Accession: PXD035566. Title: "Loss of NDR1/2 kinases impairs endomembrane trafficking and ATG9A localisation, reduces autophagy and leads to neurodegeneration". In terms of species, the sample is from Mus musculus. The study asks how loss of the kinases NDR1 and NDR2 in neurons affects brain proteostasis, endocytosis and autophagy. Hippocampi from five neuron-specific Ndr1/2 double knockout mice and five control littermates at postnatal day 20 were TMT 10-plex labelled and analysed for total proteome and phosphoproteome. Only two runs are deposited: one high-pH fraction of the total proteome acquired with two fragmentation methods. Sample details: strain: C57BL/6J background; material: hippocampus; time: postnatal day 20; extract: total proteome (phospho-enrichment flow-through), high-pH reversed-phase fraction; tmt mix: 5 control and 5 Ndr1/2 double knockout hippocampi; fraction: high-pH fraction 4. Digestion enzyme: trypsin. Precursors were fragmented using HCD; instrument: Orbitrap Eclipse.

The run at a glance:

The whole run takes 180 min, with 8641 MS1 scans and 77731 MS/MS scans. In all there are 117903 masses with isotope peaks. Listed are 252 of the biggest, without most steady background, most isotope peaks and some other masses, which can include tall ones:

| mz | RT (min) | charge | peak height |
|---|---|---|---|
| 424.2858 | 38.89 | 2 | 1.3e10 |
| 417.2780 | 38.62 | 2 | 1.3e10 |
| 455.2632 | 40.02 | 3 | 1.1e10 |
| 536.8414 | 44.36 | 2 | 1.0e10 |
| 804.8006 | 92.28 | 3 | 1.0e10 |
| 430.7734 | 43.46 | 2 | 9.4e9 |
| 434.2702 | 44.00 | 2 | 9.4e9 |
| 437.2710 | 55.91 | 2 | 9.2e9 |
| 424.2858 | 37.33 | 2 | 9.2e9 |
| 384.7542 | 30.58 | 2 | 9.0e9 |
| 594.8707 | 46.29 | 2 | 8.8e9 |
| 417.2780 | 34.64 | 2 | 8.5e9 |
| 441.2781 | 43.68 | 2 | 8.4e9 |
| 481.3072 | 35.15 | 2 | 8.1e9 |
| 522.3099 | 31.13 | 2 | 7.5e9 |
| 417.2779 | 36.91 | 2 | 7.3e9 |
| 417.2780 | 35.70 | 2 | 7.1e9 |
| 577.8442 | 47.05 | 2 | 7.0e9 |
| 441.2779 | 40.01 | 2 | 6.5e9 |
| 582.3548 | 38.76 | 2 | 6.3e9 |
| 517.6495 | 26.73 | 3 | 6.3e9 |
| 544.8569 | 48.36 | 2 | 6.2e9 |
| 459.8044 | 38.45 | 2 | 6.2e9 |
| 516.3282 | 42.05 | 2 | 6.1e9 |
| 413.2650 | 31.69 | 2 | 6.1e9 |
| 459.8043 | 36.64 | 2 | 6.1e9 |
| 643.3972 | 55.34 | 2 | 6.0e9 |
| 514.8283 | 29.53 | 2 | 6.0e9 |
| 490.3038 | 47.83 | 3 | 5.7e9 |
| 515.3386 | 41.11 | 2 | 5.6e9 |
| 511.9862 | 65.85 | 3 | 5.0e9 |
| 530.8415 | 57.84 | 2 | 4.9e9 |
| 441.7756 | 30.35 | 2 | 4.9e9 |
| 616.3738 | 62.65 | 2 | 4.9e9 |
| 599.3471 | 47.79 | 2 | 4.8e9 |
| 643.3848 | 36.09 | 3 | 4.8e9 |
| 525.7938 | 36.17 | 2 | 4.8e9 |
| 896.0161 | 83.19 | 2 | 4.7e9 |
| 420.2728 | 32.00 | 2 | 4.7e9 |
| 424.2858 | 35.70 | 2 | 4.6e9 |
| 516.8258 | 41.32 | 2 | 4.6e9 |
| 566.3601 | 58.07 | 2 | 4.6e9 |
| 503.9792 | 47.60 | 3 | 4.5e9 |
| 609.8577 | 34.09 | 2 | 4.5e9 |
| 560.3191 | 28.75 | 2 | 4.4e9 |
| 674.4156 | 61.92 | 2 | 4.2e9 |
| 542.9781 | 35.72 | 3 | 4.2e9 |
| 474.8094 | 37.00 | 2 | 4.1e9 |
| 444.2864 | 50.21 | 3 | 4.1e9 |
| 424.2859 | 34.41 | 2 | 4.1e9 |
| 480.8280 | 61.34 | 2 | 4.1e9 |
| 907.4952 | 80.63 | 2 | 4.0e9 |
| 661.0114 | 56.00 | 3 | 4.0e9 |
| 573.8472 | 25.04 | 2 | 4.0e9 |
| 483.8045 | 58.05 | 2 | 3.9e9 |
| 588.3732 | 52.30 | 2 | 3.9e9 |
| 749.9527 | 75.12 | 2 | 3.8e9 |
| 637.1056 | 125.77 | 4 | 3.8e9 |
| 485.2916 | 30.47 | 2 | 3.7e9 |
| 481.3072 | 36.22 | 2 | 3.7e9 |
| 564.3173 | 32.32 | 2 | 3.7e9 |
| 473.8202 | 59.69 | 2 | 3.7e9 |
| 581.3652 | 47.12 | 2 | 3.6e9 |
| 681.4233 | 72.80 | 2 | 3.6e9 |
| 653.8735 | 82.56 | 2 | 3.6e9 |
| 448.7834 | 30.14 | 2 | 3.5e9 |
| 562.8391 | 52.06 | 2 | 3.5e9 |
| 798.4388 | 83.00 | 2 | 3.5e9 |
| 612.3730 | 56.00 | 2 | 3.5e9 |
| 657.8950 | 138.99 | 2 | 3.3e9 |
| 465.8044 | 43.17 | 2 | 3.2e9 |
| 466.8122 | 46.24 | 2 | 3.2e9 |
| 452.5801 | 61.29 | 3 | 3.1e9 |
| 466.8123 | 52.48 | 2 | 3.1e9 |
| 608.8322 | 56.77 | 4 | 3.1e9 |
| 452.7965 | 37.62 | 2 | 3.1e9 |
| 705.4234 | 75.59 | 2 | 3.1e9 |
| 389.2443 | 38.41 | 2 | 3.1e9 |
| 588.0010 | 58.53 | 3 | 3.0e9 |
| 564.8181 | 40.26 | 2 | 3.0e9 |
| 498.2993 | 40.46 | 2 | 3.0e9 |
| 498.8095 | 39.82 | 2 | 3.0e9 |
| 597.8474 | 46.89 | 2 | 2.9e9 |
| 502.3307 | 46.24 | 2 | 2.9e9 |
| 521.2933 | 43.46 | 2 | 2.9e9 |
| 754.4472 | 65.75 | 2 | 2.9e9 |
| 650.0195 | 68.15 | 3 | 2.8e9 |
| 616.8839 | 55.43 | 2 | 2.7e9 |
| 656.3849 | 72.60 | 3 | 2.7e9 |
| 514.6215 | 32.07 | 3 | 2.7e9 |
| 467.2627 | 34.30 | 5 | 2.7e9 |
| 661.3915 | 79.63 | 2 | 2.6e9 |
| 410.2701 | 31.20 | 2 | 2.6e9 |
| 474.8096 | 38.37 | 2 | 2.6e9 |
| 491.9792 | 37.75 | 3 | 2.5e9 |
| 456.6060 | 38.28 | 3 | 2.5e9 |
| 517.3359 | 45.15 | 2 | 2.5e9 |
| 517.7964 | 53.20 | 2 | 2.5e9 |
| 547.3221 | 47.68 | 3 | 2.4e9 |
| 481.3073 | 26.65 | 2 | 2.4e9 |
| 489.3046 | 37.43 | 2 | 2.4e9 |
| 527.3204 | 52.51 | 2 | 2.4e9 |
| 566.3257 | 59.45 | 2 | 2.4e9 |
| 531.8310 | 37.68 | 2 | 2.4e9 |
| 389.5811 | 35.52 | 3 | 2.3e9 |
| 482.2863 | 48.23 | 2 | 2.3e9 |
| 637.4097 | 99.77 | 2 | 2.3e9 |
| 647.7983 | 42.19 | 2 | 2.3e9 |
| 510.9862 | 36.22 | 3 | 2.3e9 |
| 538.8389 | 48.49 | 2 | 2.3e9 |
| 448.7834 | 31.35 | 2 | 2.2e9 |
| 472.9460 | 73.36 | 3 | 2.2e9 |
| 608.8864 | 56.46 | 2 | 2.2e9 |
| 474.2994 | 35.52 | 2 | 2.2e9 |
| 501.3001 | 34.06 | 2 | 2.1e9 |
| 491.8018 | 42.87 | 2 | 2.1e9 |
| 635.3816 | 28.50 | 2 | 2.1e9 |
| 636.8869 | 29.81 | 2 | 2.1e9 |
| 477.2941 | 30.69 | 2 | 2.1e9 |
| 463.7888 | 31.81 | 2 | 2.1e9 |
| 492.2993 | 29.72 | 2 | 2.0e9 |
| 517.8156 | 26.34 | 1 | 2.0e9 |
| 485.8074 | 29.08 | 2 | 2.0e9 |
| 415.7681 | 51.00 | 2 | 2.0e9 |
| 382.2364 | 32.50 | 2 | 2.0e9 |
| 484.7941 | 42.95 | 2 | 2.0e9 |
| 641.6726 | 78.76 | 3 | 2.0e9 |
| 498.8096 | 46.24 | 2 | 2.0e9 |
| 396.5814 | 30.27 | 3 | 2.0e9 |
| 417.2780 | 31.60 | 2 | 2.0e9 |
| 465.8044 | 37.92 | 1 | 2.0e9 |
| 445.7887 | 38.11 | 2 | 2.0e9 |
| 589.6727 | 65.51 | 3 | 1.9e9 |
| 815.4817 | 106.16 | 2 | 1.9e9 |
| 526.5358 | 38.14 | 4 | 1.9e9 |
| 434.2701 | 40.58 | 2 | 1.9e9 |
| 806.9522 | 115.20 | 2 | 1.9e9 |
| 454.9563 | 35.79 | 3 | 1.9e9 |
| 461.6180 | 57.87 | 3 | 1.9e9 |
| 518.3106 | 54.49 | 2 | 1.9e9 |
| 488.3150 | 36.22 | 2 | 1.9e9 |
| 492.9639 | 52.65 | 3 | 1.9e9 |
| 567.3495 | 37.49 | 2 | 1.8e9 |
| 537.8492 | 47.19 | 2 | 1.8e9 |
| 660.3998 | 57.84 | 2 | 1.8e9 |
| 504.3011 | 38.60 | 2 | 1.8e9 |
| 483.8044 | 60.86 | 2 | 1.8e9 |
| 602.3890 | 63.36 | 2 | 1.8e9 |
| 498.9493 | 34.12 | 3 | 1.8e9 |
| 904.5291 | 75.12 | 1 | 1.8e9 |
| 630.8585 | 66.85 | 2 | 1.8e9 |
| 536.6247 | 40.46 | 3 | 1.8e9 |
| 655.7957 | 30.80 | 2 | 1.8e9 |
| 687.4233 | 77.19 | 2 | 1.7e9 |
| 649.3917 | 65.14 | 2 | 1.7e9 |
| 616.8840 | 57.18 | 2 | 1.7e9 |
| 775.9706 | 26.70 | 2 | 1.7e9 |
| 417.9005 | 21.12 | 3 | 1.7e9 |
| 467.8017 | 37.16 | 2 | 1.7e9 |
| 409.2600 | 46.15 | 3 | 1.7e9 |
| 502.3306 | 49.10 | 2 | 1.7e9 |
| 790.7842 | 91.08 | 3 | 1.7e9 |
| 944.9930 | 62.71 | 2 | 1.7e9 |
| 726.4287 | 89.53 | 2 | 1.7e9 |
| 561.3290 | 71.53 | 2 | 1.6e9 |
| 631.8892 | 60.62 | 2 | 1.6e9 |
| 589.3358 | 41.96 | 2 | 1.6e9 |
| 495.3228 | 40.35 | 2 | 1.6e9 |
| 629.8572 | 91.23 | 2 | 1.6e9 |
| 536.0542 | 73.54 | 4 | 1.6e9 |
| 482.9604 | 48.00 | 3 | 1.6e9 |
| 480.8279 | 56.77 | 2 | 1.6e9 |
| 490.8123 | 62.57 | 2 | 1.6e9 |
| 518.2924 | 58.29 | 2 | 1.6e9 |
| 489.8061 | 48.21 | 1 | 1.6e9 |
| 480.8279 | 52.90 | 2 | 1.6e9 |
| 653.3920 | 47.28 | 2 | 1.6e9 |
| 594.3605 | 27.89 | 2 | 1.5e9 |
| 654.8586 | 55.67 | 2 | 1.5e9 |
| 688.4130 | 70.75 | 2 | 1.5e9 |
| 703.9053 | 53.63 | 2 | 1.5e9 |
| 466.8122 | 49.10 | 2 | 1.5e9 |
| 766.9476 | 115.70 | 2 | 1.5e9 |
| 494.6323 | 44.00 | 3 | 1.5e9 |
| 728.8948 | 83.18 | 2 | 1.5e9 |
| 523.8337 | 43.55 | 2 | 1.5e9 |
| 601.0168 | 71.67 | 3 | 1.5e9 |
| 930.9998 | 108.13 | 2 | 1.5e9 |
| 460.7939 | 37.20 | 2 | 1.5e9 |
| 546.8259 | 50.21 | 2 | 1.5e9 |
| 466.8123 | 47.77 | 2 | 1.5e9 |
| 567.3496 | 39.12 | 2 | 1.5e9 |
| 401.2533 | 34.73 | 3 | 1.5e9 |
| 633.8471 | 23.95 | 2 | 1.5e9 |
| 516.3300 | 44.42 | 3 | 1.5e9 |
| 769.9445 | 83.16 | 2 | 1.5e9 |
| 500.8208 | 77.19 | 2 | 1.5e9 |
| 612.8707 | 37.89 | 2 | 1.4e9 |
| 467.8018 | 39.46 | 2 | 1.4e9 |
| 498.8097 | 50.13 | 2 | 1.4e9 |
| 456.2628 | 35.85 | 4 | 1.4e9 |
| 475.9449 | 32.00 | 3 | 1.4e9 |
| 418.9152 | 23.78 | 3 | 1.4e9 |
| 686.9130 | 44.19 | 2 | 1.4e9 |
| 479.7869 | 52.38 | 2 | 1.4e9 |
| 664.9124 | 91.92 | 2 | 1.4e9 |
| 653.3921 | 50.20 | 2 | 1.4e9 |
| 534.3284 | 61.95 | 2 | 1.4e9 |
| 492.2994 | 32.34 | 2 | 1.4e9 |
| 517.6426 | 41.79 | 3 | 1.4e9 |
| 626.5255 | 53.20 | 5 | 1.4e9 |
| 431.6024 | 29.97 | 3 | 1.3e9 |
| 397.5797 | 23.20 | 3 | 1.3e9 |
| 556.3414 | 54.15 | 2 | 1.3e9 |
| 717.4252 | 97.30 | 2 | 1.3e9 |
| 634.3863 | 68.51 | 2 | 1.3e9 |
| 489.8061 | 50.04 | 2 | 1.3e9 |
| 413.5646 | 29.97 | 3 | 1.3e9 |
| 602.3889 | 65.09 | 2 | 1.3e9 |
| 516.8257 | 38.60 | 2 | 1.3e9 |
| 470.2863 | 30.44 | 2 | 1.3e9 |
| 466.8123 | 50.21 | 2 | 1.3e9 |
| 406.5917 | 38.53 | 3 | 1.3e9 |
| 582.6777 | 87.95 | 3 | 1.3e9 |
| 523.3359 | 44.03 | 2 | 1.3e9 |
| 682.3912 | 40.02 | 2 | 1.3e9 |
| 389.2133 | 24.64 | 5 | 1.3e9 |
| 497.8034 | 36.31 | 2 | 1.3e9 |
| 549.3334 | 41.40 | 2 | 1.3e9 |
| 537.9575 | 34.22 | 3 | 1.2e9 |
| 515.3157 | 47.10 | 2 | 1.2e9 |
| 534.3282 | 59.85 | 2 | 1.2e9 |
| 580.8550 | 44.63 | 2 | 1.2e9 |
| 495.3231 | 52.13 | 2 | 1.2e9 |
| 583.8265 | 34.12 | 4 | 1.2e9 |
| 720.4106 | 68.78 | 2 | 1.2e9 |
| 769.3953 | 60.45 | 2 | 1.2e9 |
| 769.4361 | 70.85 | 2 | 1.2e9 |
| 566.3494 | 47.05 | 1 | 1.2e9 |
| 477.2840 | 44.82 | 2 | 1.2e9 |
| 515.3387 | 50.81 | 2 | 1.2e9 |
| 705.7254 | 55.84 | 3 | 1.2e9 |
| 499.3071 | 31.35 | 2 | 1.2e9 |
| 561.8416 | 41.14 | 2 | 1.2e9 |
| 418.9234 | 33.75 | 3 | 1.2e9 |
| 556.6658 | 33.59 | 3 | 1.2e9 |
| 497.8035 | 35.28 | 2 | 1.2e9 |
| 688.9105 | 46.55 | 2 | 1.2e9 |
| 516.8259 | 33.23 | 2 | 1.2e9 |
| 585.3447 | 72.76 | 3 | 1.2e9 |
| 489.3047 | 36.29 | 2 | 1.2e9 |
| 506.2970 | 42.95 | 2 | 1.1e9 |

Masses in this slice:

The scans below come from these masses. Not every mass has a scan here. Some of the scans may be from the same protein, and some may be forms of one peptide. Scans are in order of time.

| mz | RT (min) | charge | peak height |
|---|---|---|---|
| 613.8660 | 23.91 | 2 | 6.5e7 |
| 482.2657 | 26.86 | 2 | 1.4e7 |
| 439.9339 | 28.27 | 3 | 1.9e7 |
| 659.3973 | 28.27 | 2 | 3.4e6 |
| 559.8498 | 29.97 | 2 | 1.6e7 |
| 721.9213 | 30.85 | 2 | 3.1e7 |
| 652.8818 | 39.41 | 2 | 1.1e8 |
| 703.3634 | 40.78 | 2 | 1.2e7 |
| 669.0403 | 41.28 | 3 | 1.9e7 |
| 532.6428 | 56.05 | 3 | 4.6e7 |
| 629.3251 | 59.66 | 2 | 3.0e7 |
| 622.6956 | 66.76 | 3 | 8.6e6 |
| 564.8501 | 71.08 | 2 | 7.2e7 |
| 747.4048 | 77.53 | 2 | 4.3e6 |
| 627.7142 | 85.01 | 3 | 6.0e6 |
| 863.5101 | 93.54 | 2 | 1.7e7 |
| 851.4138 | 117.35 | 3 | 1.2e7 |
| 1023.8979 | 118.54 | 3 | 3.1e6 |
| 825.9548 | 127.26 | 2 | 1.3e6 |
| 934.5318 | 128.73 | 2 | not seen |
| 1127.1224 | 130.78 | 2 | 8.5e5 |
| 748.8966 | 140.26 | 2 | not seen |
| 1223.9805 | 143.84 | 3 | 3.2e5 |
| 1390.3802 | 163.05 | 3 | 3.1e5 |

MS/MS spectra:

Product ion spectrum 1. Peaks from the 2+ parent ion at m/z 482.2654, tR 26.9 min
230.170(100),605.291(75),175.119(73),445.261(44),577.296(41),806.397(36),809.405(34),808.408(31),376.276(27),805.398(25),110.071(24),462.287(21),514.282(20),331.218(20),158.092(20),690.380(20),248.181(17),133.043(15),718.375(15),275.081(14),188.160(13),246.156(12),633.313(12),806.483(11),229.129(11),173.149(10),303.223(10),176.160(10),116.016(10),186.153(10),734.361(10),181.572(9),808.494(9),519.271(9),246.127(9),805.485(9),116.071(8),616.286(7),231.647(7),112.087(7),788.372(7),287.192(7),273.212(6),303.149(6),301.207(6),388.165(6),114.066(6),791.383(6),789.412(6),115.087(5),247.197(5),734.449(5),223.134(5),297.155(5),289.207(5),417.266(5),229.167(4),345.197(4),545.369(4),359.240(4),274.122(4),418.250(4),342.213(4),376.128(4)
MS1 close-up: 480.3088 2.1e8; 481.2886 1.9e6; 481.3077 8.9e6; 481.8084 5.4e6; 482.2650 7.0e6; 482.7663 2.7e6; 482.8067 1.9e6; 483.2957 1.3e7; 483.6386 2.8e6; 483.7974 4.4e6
Shortlist: {"[TMT6plex]-ASGC[Carbamidomethyl]LAR": "55%"}
Fragment assignments: 175.119 y1 | 246.156 y2 | 359.240 y3 | 519.271 y4 | 301.207 b1 | 445.261 b3 | 605.291 b4 | 718.375 b5 | 789.412 b6 | 158.092 y1-NH3 | 229.129 y2-NH3 | 342.213 y3-NH3 | 273.212 a1 | 417.266 a3 | 577.296 a4 | 690.380 a5 | 112.087 imm R-NH3 | 133.043 imm C(cam) | 230.170 cleaved tag

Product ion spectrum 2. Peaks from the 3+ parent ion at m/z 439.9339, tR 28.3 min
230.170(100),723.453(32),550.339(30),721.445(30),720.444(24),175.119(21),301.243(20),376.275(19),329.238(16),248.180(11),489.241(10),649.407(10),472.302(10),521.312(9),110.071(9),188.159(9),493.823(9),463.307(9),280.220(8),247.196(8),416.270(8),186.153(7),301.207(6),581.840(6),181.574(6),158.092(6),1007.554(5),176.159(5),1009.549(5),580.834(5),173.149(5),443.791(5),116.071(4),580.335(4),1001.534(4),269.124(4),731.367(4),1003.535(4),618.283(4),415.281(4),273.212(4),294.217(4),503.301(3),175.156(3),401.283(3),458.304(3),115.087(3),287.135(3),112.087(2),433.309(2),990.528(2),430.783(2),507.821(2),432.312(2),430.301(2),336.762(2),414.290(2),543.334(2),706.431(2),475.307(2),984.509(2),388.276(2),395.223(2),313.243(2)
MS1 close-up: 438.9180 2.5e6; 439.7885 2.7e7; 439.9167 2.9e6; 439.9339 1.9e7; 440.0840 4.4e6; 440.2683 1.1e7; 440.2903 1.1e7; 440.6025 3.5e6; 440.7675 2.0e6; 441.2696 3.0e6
Shortlist: {"[TMT6plex]-K[TMT6plex]LEGGAER": "90%"}
Fragment assignments: 175.119 y1 | 489.241 y5 | 618.283 y6 | 731.367 y7 | 294.217 b1²⁺ | 415.281 b3²⁺ | 443.791 b4²⁺ | 472.302 b5²⁺ | 507.821 b6²⁺ | 158.092 y1-NH3 | 287.135 y2-NH3 | 112.087 imm R-NH3 | 230.170 cleaved tag

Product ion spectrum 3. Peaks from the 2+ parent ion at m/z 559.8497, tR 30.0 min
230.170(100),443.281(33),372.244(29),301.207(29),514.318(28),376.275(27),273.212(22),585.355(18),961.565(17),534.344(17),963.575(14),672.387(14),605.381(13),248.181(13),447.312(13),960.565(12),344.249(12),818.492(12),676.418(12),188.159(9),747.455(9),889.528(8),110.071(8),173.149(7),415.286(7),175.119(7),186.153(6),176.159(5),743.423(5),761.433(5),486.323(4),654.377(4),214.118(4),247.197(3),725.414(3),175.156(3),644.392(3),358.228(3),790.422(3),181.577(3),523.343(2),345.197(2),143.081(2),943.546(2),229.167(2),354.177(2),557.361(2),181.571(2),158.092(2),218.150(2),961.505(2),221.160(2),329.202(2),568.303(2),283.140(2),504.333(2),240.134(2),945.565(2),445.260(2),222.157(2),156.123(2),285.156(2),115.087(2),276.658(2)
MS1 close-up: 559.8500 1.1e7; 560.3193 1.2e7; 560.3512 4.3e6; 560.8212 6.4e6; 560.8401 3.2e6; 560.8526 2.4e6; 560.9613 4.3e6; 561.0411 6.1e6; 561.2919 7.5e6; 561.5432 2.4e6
Shortlist: {"[TMT6plex]-AAAAASAK[TMT6plex]": "99%"}
Fragment assignments: 376.275 y1 | 447.312 y2 | 534.344 y3 | 605.381 y4 | 676.418 y5 | 747.455 y6 | 818.492 y7 | 301.207 b1 | 372.244 b2 | 443.281 b3 | 514.318 b4 | 585.355 b5 | 672.387 b6 | 743.423 b7 | 654.377 b6-H2O | 725.414 b7-H2O | 273.212 a1 | 344.249 a2 | 415.286 a3 | 486.323 a4 | 557.361 a5 | 644.392 a6 | 115.087 int(AA-CO) | 143.081 int(AA) | 214.118 int(AAA) | 285.156 int(AAAA) | 230.170 cleaved tag

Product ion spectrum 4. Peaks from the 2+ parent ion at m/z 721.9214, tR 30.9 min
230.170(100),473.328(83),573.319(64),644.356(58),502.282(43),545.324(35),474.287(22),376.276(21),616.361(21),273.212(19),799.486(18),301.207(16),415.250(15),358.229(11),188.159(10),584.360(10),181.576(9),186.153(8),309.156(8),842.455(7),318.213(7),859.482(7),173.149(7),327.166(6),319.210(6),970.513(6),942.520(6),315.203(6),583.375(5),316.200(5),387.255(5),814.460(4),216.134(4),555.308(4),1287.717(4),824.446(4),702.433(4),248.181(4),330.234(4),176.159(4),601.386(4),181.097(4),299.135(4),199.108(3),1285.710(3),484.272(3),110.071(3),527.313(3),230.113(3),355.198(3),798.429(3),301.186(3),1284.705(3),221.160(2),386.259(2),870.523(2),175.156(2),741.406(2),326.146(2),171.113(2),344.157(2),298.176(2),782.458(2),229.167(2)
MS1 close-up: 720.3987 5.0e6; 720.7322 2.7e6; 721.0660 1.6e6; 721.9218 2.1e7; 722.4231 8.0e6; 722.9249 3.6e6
Shortlist: {"[TMT6plex]-AGGSAAPTQPK[TMT6plex]": "99%"}
Fragment assignments: 376.276 y1 | 473.328 y2 | 601.386 y3 | 702.433 y4 | 799.486 y5 | 870.523 y6 | 301.207 b1 | 358.229 b2 | 415.250 b3 | 502.282 b4 | 573.319 b5 | 644.356 b6 | 741.406 b7 | 842.455 b8 | 970.513 b9 | 583.375 y3-H2O | 584.360 y3-NH3 | 782.458 y5-NH3 | 484.272 b4-H2O | 555.308 b5-H2O | 824.446 b8-H2O | 273.212 a1 | 330.234 a2 | 387.255 a3 | 474.287 a4 | 545.324 a5 | 616.361 a6 | 814.460 a8 | 942.520 a9 | 171.113 int(PT-CO) | 181.097 int(PT-H2O) | 199.108 int(PT) | 230.113 int(TQ) | 309.156 int(PTQ-H2O) | 327.166 int(PTQ) | 230.170 cleaved tag

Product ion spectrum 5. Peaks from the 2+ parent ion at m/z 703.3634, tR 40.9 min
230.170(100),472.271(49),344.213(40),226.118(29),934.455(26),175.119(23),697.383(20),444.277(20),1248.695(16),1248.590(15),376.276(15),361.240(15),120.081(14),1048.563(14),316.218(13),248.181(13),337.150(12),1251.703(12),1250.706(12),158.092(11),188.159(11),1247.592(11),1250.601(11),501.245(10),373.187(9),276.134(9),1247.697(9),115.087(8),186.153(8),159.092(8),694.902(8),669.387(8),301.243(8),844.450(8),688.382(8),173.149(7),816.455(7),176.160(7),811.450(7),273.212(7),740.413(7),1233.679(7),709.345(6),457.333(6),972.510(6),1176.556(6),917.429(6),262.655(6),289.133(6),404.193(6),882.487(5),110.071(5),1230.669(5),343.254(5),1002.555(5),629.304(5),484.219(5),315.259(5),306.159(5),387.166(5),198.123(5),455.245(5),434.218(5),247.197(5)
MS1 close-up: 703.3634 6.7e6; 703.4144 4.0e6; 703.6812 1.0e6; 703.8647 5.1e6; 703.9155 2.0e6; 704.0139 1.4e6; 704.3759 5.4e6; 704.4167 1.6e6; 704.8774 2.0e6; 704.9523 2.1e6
Shortlist: {"[TMT6plex]-NQPQFQQMR": "99%"}
Fragment assignments: 175.119 y1 | 306.159 y2 | 434.218 y3 | 709.345 y5 | 934.455 y7 | 344.213 b1 | 472.271 b2 | 697.383 b4 | 844.450 b5 | 972.510 b6 | 158.092 y1-NH3 | 289.133 y2-NH3 | 917.429 y7-NH3 | 455.245 b2-NH3 | 316.218 a1 | 444.277 a2 | 669.387 a4 | 816.455 a5 | 373.187 int(PQF) | 404.193 int(QFQ) | 501.245 int(QPQF) | 629.304 int(PQFQQ) | 120.081 imm F | 230.170 cleaved tag

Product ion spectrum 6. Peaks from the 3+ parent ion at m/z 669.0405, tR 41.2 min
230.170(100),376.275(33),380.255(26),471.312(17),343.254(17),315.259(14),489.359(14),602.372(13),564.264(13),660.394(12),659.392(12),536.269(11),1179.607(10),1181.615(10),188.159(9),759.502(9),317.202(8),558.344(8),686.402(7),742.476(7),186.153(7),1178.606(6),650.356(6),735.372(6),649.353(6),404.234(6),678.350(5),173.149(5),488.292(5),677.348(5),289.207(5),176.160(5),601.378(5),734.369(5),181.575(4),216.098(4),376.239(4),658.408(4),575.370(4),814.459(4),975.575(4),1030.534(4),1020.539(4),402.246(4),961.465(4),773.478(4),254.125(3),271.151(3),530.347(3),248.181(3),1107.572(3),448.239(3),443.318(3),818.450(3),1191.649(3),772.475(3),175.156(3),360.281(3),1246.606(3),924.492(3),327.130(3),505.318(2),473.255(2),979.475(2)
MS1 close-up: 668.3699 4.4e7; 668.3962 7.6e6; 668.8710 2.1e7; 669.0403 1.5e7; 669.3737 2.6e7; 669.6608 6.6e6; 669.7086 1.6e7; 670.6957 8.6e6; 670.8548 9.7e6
Shortlist: {"[TMT6plex]-LQSQQTDTDGGRLK[TMT6plex]": "99%"}
Fragment assignments: 376.275 y1 | 489.359 y2 | 759.502 y5 | 380.255 y5²⁺ | 975.575 y7 | 488.292 y7²⁺ | 1191.649 y9 | 343.254 b1 | 471.312 b2 | 558.344 b3 | 686.402 b4 | 814.459 b5 | 1030.534 b7 | 1246.606 b9 | 742.476 y5-NH3 | 315.259 a1 | 443.318 a2 | 530.347 a3 | 658.408 a4 | 271.151 int(GGR) | 230.170 cleaved tag
Likely interfering peptide: [TMT6plex]-SSC[Carbamidomethyl]LGPEK[TMT6plex], charge 2, m/z 668.37; its peaks: 404.234 b2 | 505.318 y2 | 564.264 b3 | 602.372 y3 | 659.392 y4 | 677.348 b4 | 734.369 b5 | 772.475 y5

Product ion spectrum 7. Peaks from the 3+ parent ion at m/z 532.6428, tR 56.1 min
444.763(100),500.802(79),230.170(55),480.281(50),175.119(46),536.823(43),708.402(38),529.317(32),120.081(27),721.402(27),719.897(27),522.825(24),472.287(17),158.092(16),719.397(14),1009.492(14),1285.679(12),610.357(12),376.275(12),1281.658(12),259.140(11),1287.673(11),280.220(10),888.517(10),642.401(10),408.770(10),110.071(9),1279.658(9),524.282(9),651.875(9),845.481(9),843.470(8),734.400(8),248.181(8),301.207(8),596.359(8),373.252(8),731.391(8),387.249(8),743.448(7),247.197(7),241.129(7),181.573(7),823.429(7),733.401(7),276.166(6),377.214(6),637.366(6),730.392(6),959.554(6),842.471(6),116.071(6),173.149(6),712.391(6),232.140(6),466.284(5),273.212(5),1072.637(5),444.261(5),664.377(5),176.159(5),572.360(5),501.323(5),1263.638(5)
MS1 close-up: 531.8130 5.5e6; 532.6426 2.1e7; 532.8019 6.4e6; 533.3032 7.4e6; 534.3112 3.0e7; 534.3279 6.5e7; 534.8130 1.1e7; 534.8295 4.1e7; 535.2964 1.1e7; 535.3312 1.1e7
Shortlist: {"[TMT6plex]-K[TMT6plex]GEDALFTTR": "99%"}
Fragment assignments: 175.119 y1 | 276.166 y2 | 377.214 y3 | 524.282 y4 | 637.366 y5 | 708.402 y6 | 823.429 y7 | 1009.492 y9 | 387.249 b3²⁺ | 888.517 b4 | 444.763 b4²⁺ | 959.554 b5 | 480.281 b5²⁺ | 1072.637 b6 | 536.823 b6²⁺ | 610.357 b7²⁺ | 158.092 y1-NH3 | 259.140 y2-NH3 | 651.875 b8-H2O²⁺ | 120.081 imm F | 230.170 cleaved tag

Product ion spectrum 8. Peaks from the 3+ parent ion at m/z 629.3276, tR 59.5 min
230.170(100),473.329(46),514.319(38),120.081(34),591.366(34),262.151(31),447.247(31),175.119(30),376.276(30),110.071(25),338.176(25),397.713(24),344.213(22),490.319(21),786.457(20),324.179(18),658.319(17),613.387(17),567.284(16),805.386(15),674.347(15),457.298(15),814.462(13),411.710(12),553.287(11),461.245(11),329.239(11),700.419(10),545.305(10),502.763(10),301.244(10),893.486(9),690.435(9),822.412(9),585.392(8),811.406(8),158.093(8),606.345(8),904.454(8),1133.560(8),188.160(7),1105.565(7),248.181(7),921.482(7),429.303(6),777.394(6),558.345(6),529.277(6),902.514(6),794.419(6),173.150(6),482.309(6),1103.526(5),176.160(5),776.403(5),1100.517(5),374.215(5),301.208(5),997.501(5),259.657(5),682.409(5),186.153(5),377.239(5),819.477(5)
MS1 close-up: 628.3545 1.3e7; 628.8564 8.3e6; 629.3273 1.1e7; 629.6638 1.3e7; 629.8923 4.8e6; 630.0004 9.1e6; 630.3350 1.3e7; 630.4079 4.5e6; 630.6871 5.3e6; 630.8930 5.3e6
Shortlist: {"[TMT6plex]-NLGVSNFNHEQLER": "99%"}
Fragment assignments: 175.119 y1 | 545.305 y4 | 674.347 y5 | 811.406 y6 | 344.213 b1 | 457.298 b2 | 514.319 b3 | 613.387 b4 | 700.419 b5 | 814.462 b6 | 158.093 y1-NH3 | 682.409 b5-H2O | 429.303 a2 | 585.392 a4 | 110.071 imm H | 120.081 imm F | 230.170 cleaved tag

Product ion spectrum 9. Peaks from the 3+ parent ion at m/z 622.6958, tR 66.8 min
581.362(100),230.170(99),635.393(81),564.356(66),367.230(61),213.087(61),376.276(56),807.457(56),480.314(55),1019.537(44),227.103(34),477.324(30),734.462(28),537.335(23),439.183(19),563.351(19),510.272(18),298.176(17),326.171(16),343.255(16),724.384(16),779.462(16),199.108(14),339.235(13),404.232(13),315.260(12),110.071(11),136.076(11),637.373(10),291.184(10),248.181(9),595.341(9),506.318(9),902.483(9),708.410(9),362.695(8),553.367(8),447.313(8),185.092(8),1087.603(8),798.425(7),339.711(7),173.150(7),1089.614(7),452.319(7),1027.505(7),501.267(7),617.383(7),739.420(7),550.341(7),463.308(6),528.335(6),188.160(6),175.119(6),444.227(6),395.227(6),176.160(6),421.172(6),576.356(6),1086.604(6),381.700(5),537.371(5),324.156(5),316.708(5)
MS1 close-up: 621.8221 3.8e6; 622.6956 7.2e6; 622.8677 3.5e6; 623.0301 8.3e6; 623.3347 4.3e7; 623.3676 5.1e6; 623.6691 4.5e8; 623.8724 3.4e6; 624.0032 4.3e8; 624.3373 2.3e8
Shortlist: {"[TMT6plex]-HLTPEPDIVASTK[TMT6plex]": "99%"}
Fragment assignments: 376.276 y1 | 477.324 y2 | 564.356 y3 | 635.393 y4 | 734.462 y5 | 367.230 b1 | 480.314 b2 | 581.362 b3 | 291.184 b3²⁺ | 339.711 b4²⁺ | 807.457 b5 | 404.232 b5²⁺ | 1019.537 b7 | 510.272 b7²⁺ | 617.383 y4-H2O | 563.351 b3-H2O | 395.227 b5-H2O²⁺ | 501.267 b7-H2O²⁺ | 339.235 a1 | 452.319 a2 | 553.367 a3 | 779.462 a5 | 185.092 int(PD-CO) | 199.108 int(TP) | 213.087 int(PD) | 227.103 int(PE) | 324.156 int(PEP) | 326.171 int(PDI) | 439.183 int(PEPD) | 110.071 imm H | 230.170 cleaved tag

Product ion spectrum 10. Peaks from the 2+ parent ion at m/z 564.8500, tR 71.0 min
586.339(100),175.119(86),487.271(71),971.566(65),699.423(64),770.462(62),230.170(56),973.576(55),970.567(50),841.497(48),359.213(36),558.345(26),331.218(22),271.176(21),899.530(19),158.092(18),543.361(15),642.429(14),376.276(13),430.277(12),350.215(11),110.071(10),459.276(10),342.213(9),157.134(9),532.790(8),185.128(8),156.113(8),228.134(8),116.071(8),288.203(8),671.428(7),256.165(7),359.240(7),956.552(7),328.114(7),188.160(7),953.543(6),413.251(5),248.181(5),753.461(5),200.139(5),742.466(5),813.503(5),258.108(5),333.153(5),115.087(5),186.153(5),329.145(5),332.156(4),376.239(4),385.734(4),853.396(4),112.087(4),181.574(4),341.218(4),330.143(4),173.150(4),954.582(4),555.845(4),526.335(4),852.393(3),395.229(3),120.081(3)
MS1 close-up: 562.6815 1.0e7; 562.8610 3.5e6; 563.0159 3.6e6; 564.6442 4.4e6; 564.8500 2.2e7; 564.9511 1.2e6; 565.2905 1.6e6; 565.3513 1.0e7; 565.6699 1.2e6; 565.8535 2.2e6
Shortlist: {"[TMT6plex]-EQVIAALR": "95%"}
Fragment assignments: 175.119 y1 | 288.203 y2 | 359.240 y3 | 430.277 y4 | 543.361 y5 | 642.429 y6 | 359.213 b1 | 487.271 b2 | 586.339 b3 | 699.423 b4 | 770.462 b5 | 841.497 b6 | 954.582 b7 | 158.092 y1-NH3 | 271.176 y2-NH3 | 342.213 y3-NH3 | 413.251 y4-NH3 | 526.335 y5-NH3 | 753.461 y7-NH3 | 331.218 a1 | 459.276 a2 | 558.345 a3 | 671.428 a4 | 742.466 a5 | 813.503 a6 | 555.845 p-H2O²⁺ | 157.134 int(IA-CO) | 185.128 int(IA) | 200.139 int(QV-CO) | 228.134 int(QV) | 256.165 int(IAA) | 341.218 int(QVI) | 112.087 imm R-NH3 | 230.170 cleaved tag

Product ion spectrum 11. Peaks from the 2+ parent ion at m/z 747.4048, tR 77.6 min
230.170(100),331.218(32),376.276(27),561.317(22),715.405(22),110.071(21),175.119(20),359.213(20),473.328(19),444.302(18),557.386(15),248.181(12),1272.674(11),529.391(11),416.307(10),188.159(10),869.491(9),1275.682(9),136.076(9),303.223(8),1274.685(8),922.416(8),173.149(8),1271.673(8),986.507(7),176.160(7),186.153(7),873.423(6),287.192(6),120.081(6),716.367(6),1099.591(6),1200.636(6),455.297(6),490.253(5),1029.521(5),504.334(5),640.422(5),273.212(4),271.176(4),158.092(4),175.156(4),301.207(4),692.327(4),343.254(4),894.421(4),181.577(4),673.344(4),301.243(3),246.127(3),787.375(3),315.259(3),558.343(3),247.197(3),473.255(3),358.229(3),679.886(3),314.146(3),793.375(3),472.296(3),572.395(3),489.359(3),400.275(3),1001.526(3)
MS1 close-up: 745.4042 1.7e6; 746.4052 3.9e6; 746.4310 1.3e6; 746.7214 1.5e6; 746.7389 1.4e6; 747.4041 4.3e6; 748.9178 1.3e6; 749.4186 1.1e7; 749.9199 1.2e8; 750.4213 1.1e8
Shortlist: {"[TMT6plex]-TIIM[Oxidation]NDC[Carbamidomethyl]IIR": "99%"}
Fragment assignments: 175.119 y1 | 561.317 y4 | 331.218 b1 | 444.302 b2 | 557.386 b3 | 158.092 y1-NH3 | 271.176 y2-NH3 | 873.423 y7-CH4SO | 986.507 y8-CH4SO | 1099.591 y9-CH4SO | 640.422 b4-CH4SO | 869.491 b6-CH4SO | 1029.521 b7-CH4SO | 303.223 a1 | 416.307 a2 | 529.391 a3 | 715.405 p-CH4SO²⁺ | 230.170 cleaved tag

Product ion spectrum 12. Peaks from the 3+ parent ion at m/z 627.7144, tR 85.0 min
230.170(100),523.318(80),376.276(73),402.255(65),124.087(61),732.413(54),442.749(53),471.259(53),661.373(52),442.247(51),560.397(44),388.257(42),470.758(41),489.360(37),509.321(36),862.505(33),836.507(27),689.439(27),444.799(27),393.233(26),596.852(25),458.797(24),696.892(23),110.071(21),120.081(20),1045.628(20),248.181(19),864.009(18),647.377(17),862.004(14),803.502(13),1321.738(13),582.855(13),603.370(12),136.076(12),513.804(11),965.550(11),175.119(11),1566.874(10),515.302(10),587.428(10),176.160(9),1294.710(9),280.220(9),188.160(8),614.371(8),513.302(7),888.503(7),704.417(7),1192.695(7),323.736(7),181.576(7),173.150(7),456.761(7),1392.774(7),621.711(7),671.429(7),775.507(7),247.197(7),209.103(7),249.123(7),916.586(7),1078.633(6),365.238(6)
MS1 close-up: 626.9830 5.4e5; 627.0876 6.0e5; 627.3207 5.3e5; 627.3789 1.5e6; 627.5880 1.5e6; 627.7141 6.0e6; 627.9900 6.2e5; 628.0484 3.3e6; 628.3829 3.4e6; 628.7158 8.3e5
Shortlist: {"[TMT6plex]-K[TMT6plex]SELEFEALK[TMT6plex]": "99%"}
Fragment assignments: 376.276 y1 | 489.360 y2 | 560.397 y3 | 689.439 y4 | 836.507 y5 | 965.550 y6 | 1078.633 y7 | 1294.710 y9 | 587.428 b1 | 803.502 b3 | 402.255 b3²⁺ | 916.586 b4 | 458.797 b4²⁺ | 1045.628 b5 | 523.318 b5²⁺ | 1192.695 b6 | 596.852 b6²⁺ | 1321.738 b7 | 661.373 b7²⁺ | 1392.774 b8 | 696.892 b8²⁺ | 671.429 y4-H2O | 775.507 a3 | 621.711 p-H2O³⁺ | 120.081 imm F | 230.170 cleaved tag

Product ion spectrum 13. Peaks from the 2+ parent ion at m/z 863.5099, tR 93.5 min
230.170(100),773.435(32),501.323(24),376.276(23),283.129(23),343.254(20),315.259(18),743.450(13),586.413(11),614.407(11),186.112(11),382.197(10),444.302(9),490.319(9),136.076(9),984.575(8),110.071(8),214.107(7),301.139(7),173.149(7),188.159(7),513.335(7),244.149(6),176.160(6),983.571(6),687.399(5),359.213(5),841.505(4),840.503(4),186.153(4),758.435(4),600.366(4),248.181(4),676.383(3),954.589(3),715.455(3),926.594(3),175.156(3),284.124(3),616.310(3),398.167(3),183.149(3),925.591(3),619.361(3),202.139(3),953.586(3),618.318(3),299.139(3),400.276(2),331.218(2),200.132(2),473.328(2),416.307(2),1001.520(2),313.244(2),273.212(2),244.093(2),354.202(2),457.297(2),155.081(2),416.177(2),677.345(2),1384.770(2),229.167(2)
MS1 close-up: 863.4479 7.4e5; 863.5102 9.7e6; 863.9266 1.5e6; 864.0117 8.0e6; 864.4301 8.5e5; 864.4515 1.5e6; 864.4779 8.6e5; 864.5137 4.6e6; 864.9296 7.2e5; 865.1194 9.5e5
Shortlist: {"[TMT6plex]-ITGIEPLPGENK[TMT6plex]": "99%"}
Fragment assignments: 376.276 y1 | 490.319 y2 | 619.361 y3 | 676.383 y4 | 773.435 y5 | 983.571 y7 | 343.254 b1 | 444.302 b2 | 501.323 b3 | 614.407 b4 | 743.450 b5 | 840.503 b6 | 953.586 b7 | 315.259 a1 | 416.307 a2 | 473.328 a3 | 586.413 a4 | 715.455 a5 | 925.591 a7 | 284.124 int(PGE) | 398.167 int(PGEN) | 230.170 cleaved tag | 841.505 b6 iso1 | 926.594 a7 iso1

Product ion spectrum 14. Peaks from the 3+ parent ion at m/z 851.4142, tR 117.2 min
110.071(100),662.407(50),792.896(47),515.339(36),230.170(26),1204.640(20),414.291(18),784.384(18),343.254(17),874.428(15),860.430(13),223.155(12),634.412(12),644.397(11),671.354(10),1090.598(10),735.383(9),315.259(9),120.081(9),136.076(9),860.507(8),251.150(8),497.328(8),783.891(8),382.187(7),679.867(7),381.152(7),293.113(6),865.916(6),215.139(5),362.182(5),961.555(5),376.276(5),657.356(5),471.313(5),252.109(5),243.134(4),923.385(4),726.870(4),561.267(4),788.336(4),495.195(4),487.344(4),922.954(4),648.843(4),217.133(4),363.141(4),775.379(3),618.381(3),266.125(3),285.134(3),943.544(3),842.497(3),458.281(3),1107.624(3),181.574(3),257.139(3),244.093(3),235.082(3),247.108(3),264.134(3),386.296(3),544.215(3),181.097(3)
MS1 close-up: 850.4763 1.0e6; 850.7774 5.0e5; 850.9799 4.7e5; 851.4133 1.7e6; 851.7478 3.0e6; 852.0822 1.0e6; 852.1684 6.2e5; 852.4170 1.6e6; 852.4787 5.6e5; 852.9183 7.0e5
Shortlist: {"[TMT6plex]-LATFPTTENHQDYPFHIEY": "99%"}
Fragment assignments: 561.267 y4 | 343.254 b1 | 414.291 b2 | 515.339 b3 | 662.407 b4 | 860.507 b6 | 961.555 b7 | 1090.598 b8 | 1204.640 b9 | 671.354 b10²⁺ | 735.383 b11²⁺ | 792.896 b12²⁺ | 874.428 b13²⁺ | 922.954 b14²⁺ | 293.113 y2-H2O | 497.328 b3-H2O | 644.397 b4-H2O | 842.497 b6-H2O | 943.544 b7-H2O | 726.870 b11-NH3²⁺ | 783.891 b12-H2O²⁺ | 784.384 b12-NH3²⁺ | 865.916 b13-NH3²⁺ | 315.259 a1 | 386.296 a2 | 487.344 a3 | 634.412 a4 | 215.139 int(IE-CO) | 223.155 int(HI-CO) | 243.134 int(IE) | 244.093 int(EN) | 251.150 int(HI) | 252.109 int(NH) | 257.139 int(FH-CO) | 266.125 int(HQ) | 285.134 int(FH) | 363.141 int(ENH-H2O) | 381.152 int(ENH) | 382.187 int(PFH) | 495.195 int(NHQD) | 544.215 int(HQDY) | 110.071 imm H | 120.081 imm F | 136.076 imm Y | 230.170 cleaved tag

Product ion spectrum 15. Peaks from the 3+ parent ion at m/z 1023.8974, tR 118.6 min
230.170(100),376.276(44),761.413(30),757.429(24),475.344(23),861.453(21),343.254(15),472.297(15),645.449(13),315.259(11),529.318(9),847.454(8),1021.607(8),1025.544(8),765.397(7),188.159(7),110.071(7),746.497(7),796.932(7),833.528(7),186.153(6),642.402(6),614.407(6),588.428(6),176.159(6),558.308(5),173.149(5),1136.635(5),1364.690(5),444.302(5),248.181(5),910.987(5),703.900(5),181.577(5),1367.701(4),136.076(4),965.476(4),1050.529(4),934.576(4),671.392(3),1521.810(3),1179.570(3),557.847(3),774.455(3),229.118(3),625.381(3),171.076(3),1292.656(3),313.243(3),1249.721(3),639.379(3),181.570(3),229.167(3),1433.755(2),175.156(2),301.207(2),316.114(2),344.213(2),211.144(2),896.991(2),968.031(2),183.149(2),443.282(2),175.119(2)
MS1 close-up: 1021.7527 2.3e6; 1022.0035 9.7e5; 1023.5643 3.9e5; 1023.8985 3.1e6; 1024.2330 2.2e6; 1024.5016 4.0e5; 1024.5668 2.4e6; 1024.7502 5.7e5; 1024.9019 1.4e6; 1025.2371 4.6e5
Shortlist: {"[TMT6plex]-LEGIDK[TMT6plex]YEDAEVLDSTSTGIVK[TMT6plex]": "99%"}
Fragment assignments: 376.276 y1 | 475.344 y2 | 588.428 y3 | 645.449 y4 | 746.497 y5 | 833.528 y6 | 934.576 y7 | 1021.607 y8 | 1136.635 y9 | 1249.721 y10 | 343.254 b1 | 472.297 b2 | 529.318 b3 | 642.402 b4 | 757.429 b5 | 557.847 b6²⁺ | 639.379 b7²⁺ | 703.900 b8²⁺ | 1521.810 b9 | 761.413 b9²⁺ | 796.932 b10²⁺ | 861.453 b11²⁺ | 910.987 b12²⁺ | 315.259 a1 | 444.302 a2 | 614.407 a4 | 229.118 int(ID) | 316.114 int(EDA) | 765.397 int(DK[TMT6plex]YE) | 136.076 imm Y | 230.170 cleaved tag

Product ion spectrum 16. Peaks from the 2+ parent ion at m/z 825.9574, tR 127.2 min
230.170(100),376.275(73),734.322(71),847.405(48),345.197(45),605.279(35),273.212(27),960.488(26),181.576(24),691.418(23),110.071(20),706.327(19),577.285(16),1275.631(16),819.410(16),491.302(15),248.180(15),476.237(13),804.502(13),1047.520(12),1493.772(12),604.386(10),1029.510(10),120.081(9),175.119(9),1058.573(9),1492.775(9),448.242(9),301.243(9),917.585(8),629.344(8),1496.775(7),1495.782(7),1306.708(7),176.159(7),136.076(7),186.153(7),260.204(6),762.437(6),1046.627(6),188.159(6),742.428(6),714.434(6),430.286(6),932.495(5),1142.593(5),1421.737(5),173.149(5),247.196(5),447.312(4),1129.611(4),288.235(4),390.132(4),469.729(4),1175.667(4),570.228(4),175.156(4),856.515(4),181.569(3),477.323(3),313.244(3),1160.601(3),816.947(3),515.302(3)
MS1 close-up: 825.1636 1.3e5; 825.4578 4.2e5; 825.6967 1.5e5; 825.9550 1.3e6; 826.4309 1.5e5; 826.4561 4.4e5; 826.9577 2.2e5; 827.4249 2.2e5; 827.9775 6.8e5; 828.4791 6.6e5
Shortlist: {"[TMT6plex]-DMEELLSLDK[TMT6plex]": "99%"}
Fragment assignments: 376.275 y1 | 491.302 y2 | 604.386 y3 | 691.418 y4 | 804.502 y5 | 917.585 y6 | 1046.627 y7 | 1175.667 y8 | 1306.708 y9 | 345.197 b1 | 476.237 b2 | 605.279 b3 | 734.322 b4 | 847.405 b5 | 960.488 b6 | 1047.520 b7 | 1160.601 b8 | 1275.631 b9 | 515.302 y7-NH3²⁺ | 1029.510 b7-H2O | 1142.593 b8-H2O | 448.242 a2 | 577.285 a3 | 706.327 a4 | 819.410 a5 | 932.495 a6 | 816.947 p-H2O²⁺ | 390.132 int(MEE) | 230.170 cleaved tag

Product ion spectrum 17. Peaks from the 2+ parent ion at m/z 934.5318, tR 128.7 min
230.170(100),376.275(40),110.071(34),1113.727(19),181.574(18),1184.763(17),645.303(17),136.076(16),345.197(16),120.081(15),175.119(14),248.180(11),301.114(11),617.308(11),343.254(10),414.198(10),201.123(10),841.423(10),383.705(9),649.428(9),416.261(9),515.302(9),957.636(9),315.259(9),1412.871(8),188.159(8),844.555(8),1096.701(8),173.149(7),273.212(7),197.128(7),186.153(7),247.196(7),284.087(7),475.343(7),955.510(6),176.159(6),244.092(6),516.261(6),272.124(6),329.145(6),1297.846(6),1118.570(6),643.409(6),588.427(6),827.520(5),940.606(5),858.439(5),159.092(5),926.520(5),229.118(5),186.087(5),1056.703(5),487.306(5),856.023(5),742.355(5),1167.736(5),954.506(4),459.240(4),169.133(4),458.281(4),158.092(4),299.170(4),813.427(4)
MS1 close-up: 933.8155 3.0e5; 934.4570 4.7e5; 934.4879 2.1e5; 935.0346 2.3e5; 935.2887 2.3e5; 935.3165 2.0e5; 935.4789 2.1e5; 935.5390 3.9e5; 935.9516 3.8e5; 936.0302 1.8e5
Shortlist: {"[TMT6plex]-DNGEPVIYYLVK[TMT6plex]": "99%"}
Fragment assignments: 376.275 y1 | 475.343 y2 | 588.427 y3 | 345.197 b1 | 459.240 b2 | 516.261 b3 | 645.303 b4 | 742.355 b5 | 841.423 b6 | 954.506 b7 | 617.308 a4 | 813.427 a6 | 136.076 imm Y | 230.170 cleaved tag

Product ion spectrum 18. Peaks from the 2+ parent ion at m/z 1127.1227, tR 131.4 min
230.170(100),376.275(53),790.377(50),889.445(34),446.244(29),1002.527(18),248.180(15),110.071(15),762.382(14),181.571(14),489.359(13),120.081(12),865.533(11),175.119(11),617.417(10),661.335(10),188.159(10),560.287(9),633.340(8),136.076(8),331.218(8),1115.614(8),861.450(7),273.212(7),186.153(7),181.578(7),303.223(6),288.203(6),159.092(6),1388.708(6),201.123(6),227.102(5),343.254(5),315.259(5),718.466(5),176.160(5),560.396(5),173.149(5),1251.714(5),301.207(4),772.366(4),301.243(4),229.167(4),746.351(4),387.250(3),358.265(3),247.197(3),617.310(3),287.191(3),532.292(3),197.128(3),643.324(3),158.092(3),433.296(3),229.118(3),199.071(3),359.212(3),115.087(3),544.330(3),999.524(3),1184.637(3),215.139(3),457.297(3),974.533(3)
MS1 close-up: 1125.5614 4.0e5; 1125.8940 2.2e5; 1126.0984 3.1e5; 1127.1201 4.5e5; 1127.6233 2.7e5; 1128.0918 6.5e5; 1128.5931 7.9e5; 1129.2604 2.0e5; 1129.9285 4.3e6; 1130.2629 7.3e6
Shortlist: {"[TMT6plex]-TDNTEVLLSADFTGAIK[TMT6plex]": "99%"}
Fragment assignments: 376.275 y1 | 489.359 y2 | 560.396 y3 | 617.417 y4 | 718.466 y5 | 865.533 y6 | 1251.714 y10 | 331.218 b1 | 446.244 b2 | 560.287 b3 | 661.335 b4 | 790.377 b5 | 889.445 b6 | 1002.527 b7 | 1115.614 b8 | 1388.708 b11 | 358.265 y1-H2O | 643.324 b4-H2O | 772.366 b5-H2O | 1184.637 b9-H2O | 303.223 a1 | 532.292 a3 | 633.340 a4 | 762.382 a5 | 861.450 a6 | 974.533 a7 | 201.123 int(LS) | 229.118 int(EV) | 120.081 imm F | 230.170 cleaved tag

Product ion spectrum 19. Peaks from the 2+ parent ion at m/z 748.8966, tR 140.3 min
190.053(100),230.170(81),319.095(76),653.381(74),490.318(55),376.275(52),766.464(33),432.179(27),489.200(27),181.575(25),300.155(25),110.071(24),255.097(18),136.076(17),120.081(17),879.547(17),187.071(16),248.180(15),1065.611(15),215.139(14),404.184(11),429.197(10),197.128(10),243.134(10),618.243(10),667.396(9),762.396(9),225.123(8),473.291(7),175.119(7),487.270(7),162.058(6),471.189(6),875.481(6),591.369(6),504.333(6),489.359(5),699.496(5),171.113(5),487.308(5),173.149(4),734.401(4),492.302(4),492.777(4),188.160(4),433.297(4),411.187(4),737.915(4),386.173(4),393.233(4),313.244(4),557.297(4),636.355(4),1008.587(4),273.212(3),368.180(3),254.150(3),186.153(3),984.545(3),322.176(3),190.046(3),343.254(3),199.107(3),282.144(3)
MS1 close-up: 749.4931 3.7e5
Shortlist: {"[Acetyl]-M[Oxidation]ELGELLYNK[TMT6plex]": "99%"}
Fragment assignments: 376.275 y1 | 490.318 y2 | 653.381 y3 | 766.464 y4 | 879.547 y5 | 1008.587 y6 | 1065.611 y7 | 190.053 b1 | 319.095 b2 | 432.179 b3 | 489.200 b4 | 618.243 b5 | 473.291 y2-NH3 | 636.355 y3-NH3 | 255.097 b2-CH4SO | 368.180 b3-CH4SO | 471.189 b4-H2O | 162.058 a1 | 404.184 a3 | 171.113 int(LG) | 187.071 int(GE) | 215.139 int(EL-CO) | 225.123 int(EL-H2O) | 243.134 int(EL) | 282.144 int(ELG-H2O) | 300.155 int(ELG) | 429.197 int(ELGE) | 136.076 imm Y | 230.170 cleaved tag

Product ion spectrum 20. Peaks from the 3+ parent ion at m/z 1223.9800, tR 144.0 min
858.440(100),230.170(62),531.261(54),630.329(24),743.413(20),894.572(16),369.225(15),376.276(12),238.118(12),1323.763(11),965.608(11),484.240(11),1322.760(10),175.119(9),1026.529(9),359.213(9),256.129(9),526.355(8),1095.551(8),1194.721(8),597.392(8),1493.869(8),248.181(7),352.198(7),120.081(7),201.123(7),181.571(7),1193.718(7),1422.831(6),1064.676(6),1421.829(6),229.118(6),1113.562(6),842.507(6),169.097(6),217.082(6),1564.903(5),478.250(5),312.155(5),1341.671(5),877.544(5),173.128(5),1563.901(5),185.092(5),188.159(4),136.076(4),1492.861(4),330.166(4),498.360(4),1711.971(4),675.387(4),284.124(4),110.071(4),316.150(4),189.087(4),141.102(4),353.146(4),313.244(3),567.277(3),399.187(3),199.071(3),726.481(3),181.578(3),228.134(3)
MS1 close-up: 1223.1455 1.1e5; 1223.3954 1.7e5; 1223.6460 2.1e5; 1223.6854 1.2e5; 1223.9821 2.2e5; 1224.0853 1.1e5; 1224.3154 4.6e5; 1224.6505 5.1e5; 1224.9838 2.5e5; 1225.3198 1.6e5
Shortlist: {"[TMT6plex]-EGDVLDPASLDTLSTTDFAAVEEVAPAK[TMT6plex]PPR": "99%"}
Fragment assignments: 175.119 y1 | 369.225 y3 | 726.481 y4 | 894.572 y6 | 965.608 y7 | 1064.676 y8 | 1193.718 y9 | 1322.760 y10 | 1421.829 y11 | 1492.861 y12 | 1563.901 y13 | 359.213 b1 | 531.261 b3 | 630.329 b4 | 743.413 b5 | 858.440 b6 | 1026.529 b8 | 1113.562 b9 | 1341.671 b11 | 352.198 y3-NH3 | 877.544 y6-NH3 | 1095.551 b9-H2O | 141.102 int(PA-CO) | 169.097 int(PA) | 173.128 int(SL-CO) | 189.087 int(ST) | 199.071 int(DT-H2O) | 201.123 int(SL) | 217.082 int(DT) | 229.118 int(LD) | 238.118 int(PAS-H2O) | 256.129 int(PAS) | 284.124 int(DPA) | 312.155 int(LDT-H2O) | 316.150 int(SLD) | 330.166 int(LDT) | 484.240 int(PASLD) | 526.355 int(PAK[TMT6plex]) | 597.392 int(APAK[TMT6plex]) | 120.081 imm F | 230.170 cleaved tag | 1194.721 y9 iso1 | 1323.763 y10 iso1 | 1422.831 y11 iso1 | 1564.903 y13 iso1

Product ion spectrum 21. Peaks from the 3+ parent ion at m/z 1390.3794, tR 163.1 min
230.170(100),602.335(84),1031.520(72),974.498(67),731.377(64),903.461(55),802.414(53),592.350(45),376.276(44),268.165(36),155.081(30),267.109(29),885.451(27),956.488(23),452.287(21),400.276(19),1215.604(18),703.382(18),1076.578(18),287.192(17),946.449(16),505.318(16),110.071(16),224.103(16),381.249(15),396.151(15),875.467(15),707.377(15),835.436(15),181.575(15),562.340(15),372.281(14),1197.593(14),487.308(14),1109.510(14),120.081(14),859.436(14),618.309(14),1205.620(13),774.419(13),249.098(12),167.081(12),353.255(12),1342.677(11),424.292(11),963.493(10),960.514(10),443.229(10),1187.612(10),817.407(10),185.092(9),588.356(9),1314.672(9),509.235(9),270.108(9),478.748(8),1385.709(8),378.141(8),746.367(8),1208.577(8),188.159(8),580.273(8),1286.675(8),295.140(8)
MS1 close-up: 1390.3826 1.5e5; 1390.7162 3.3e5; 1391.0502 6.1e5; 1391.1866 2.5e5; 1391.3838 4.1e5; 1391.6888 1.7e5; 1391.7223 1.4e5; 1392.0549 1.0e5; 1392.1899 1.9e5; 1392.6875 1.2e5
Shortlist: {"[TMT6plex]-GLSDEATAGPSVAGTEFSNIPGLLAIEHELQQDSEK[TMT6plex]": "99%"}
Fragment assignments: 376.276 y1 | 505.318 y2 | 592.350 y3 | 707.377 y4 | 835.436 y5 | 963.493 y6 | 1076.578 y7 | 1205.620 y8 | 1342.677 y9 | 287.192 b1 | 400.276 b2 | 487.308 b3 | 602.335 b4 | 731.377 b5 | 802.414 b6 | 903.461 b7 | 974.498 b8 | 1031.520 b9 | 1215.604 b11 | 1314.672 b12 | 1385.709 b13 | 1187.612 y8-H2O | 885.451 b7-H2O | 956.488 b8-H2O | 1197.593 b11-H2O | 372.281 a2 | 703.382 a5 | 774.419 a6 | 875.467 a7 | 1286.675 a12 | 155.081 int(GP) | 167.081 int(PS-H2O) | 185.092 int(PS) | 249.098 int(EH-H2O) | 267.109 int(EH) | 268.165 int(IPG) | 378.141 int(EHE-H2O) | 381.249 int(IPGL) | 396.151 int(EHE) | 452.287 int(PGLLA) | 509.235 int(IEHE) | 110.071 imm H | 120.081 imm F | 230.170 cleaved tag

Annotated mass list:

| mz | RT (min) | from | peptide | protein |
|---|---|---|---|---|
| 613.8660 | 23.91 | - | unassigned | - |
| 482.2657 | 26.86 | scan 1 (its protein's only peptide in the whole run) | [TMT6plex]-ASGC[Carbamidomethyl]LAR (uncertain) | Adrb1, if the peptide is right (rests on one peptide) |
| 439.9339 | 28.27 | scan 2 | [TMT6plex]-K[TMT6plex]LEGGAER | H1f10 |
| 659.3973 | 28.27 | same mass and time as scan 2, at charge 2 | [TMT6plex]-K[TMT6plex]LEGGAER | H1f10 |
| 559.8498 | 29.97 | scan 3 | [TMT6plex]-AAAAASAK[TMT6plex] | H1f10 |
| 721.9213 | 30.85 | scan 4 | [TMT6plex]-AGGSAAPTQPK[TMT6plex] | H1f10 |
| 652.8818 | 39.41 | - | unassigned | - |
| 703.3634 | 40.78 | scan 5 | [TMT6plex]-NQPQFQQMR | Rad23b |
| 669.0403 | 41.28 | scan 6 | [TMT6plex]-LQSQQTDTDGGRLK[TMT6plex] | Wdr44 |
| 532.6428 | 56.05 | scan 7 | [TMT6plex]-K[TMT6plex]GEDALFTTR | Sec62 |
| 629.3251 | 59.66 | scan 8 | [TMT6plex]-NLGVSNFNHEQLER | Akr1e2 |
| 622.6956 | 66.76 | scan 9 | [TMT6plex]-HLTPEPDIVASTK[TMT6plex] | Wdr44 |
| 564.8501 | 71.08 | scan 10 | [TMT6plex]-EQVIAALR | Rad23b (or a close relative) |
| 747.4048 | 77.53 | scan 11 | [TMT6plex]-TIIM[Oxidation]NDC[Carbamidomethyl]IIR | Dctn5 |
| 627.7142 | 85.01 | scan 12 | [TMT6plex]-K[TMT6plex]SELEFEALK[TMT6plex] | Wdr44 |
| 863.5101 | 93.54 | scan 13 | [TMT6plex]-ITGIEPLPGENK[TMT6plex] | Wdr44 |
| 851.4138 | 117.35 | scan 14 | [TMT6plex]-LATFPTTENHQDYPFHIEY | Akr1e2 |
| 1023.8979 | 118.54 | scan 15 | [TMT6plex]-LEGIDK[TMT6plex]YEDAEVLDSTSTGIVK[TMT6plex] | Wdr44 |
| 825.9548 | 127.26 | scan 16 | [TMT6plex]-DMEELLSLDK[TMT6plex] | Akr1e2 |
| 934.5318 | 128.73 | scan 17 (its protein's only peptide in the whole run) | [TMT6plex]-DNGEPVIYYLVK[TMT6plex] | Chd8 (rests on one peptide) |
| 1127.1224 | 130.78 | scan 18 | [TMT6plex]-TDNTEVLLSADFTGAIK[TMT6plex] | Wdr44 |
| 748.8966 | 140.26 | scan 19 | [Acetyl]-M[Oxidation]ELGELLYNK[TMT6plex] | Dctn5 |
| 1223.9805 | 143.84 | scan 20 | [TMT6plex]-EGDVLDPASLDTLSTTDFAAVEEVAPAK[TMT6plex]PPR | Wdr44 |
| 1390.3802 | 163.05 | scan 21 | [TMT6plex]-GLSDEATAGPSVAGTEFSNIPGLLAIEHELQQDSEK[TMT6plex] | Wdr44 |

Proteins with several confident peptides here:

- Scans 2, 3 and 4: 3 peptides of H1.10 linker histone (H1f10, A0A991ENW0). These scans cover residues 75-85, 170-177 and 214-221 of its 239 residues.
- Scans 5 and 10: 2 peptides of UV excision repair protein RAD23 homolog B (Rad23b, P54728). These scans cover residues 205-212 and 281-289 of its 416 residues. 1 of the peptides could also come from a close relative.
- Scans 6, 9, 12, 13, 15, 18, 20 and 21: 8 peptides of WD repeat-containing protein 44 (Wdr44, Q6NVE8). These scans cover residues 88-123, 188-231, 263-272, 411-424, 747-758 and 867-905 of its 915 residues.
- Scans 8, 14 and 16: 3 peptides of 1,5-anhydro-D-fructose reductase (Akr1e2, Q9DCT1). These scans cover residues 147-160, 270-279 and 283-301 of its 301 residues.
- Scans 11 and 19: 2 peptides of Dynactin subunit 5 (Dctn5, Q9QZB9). These scans cover residues 1-10 and 40-49 of its 182 residues.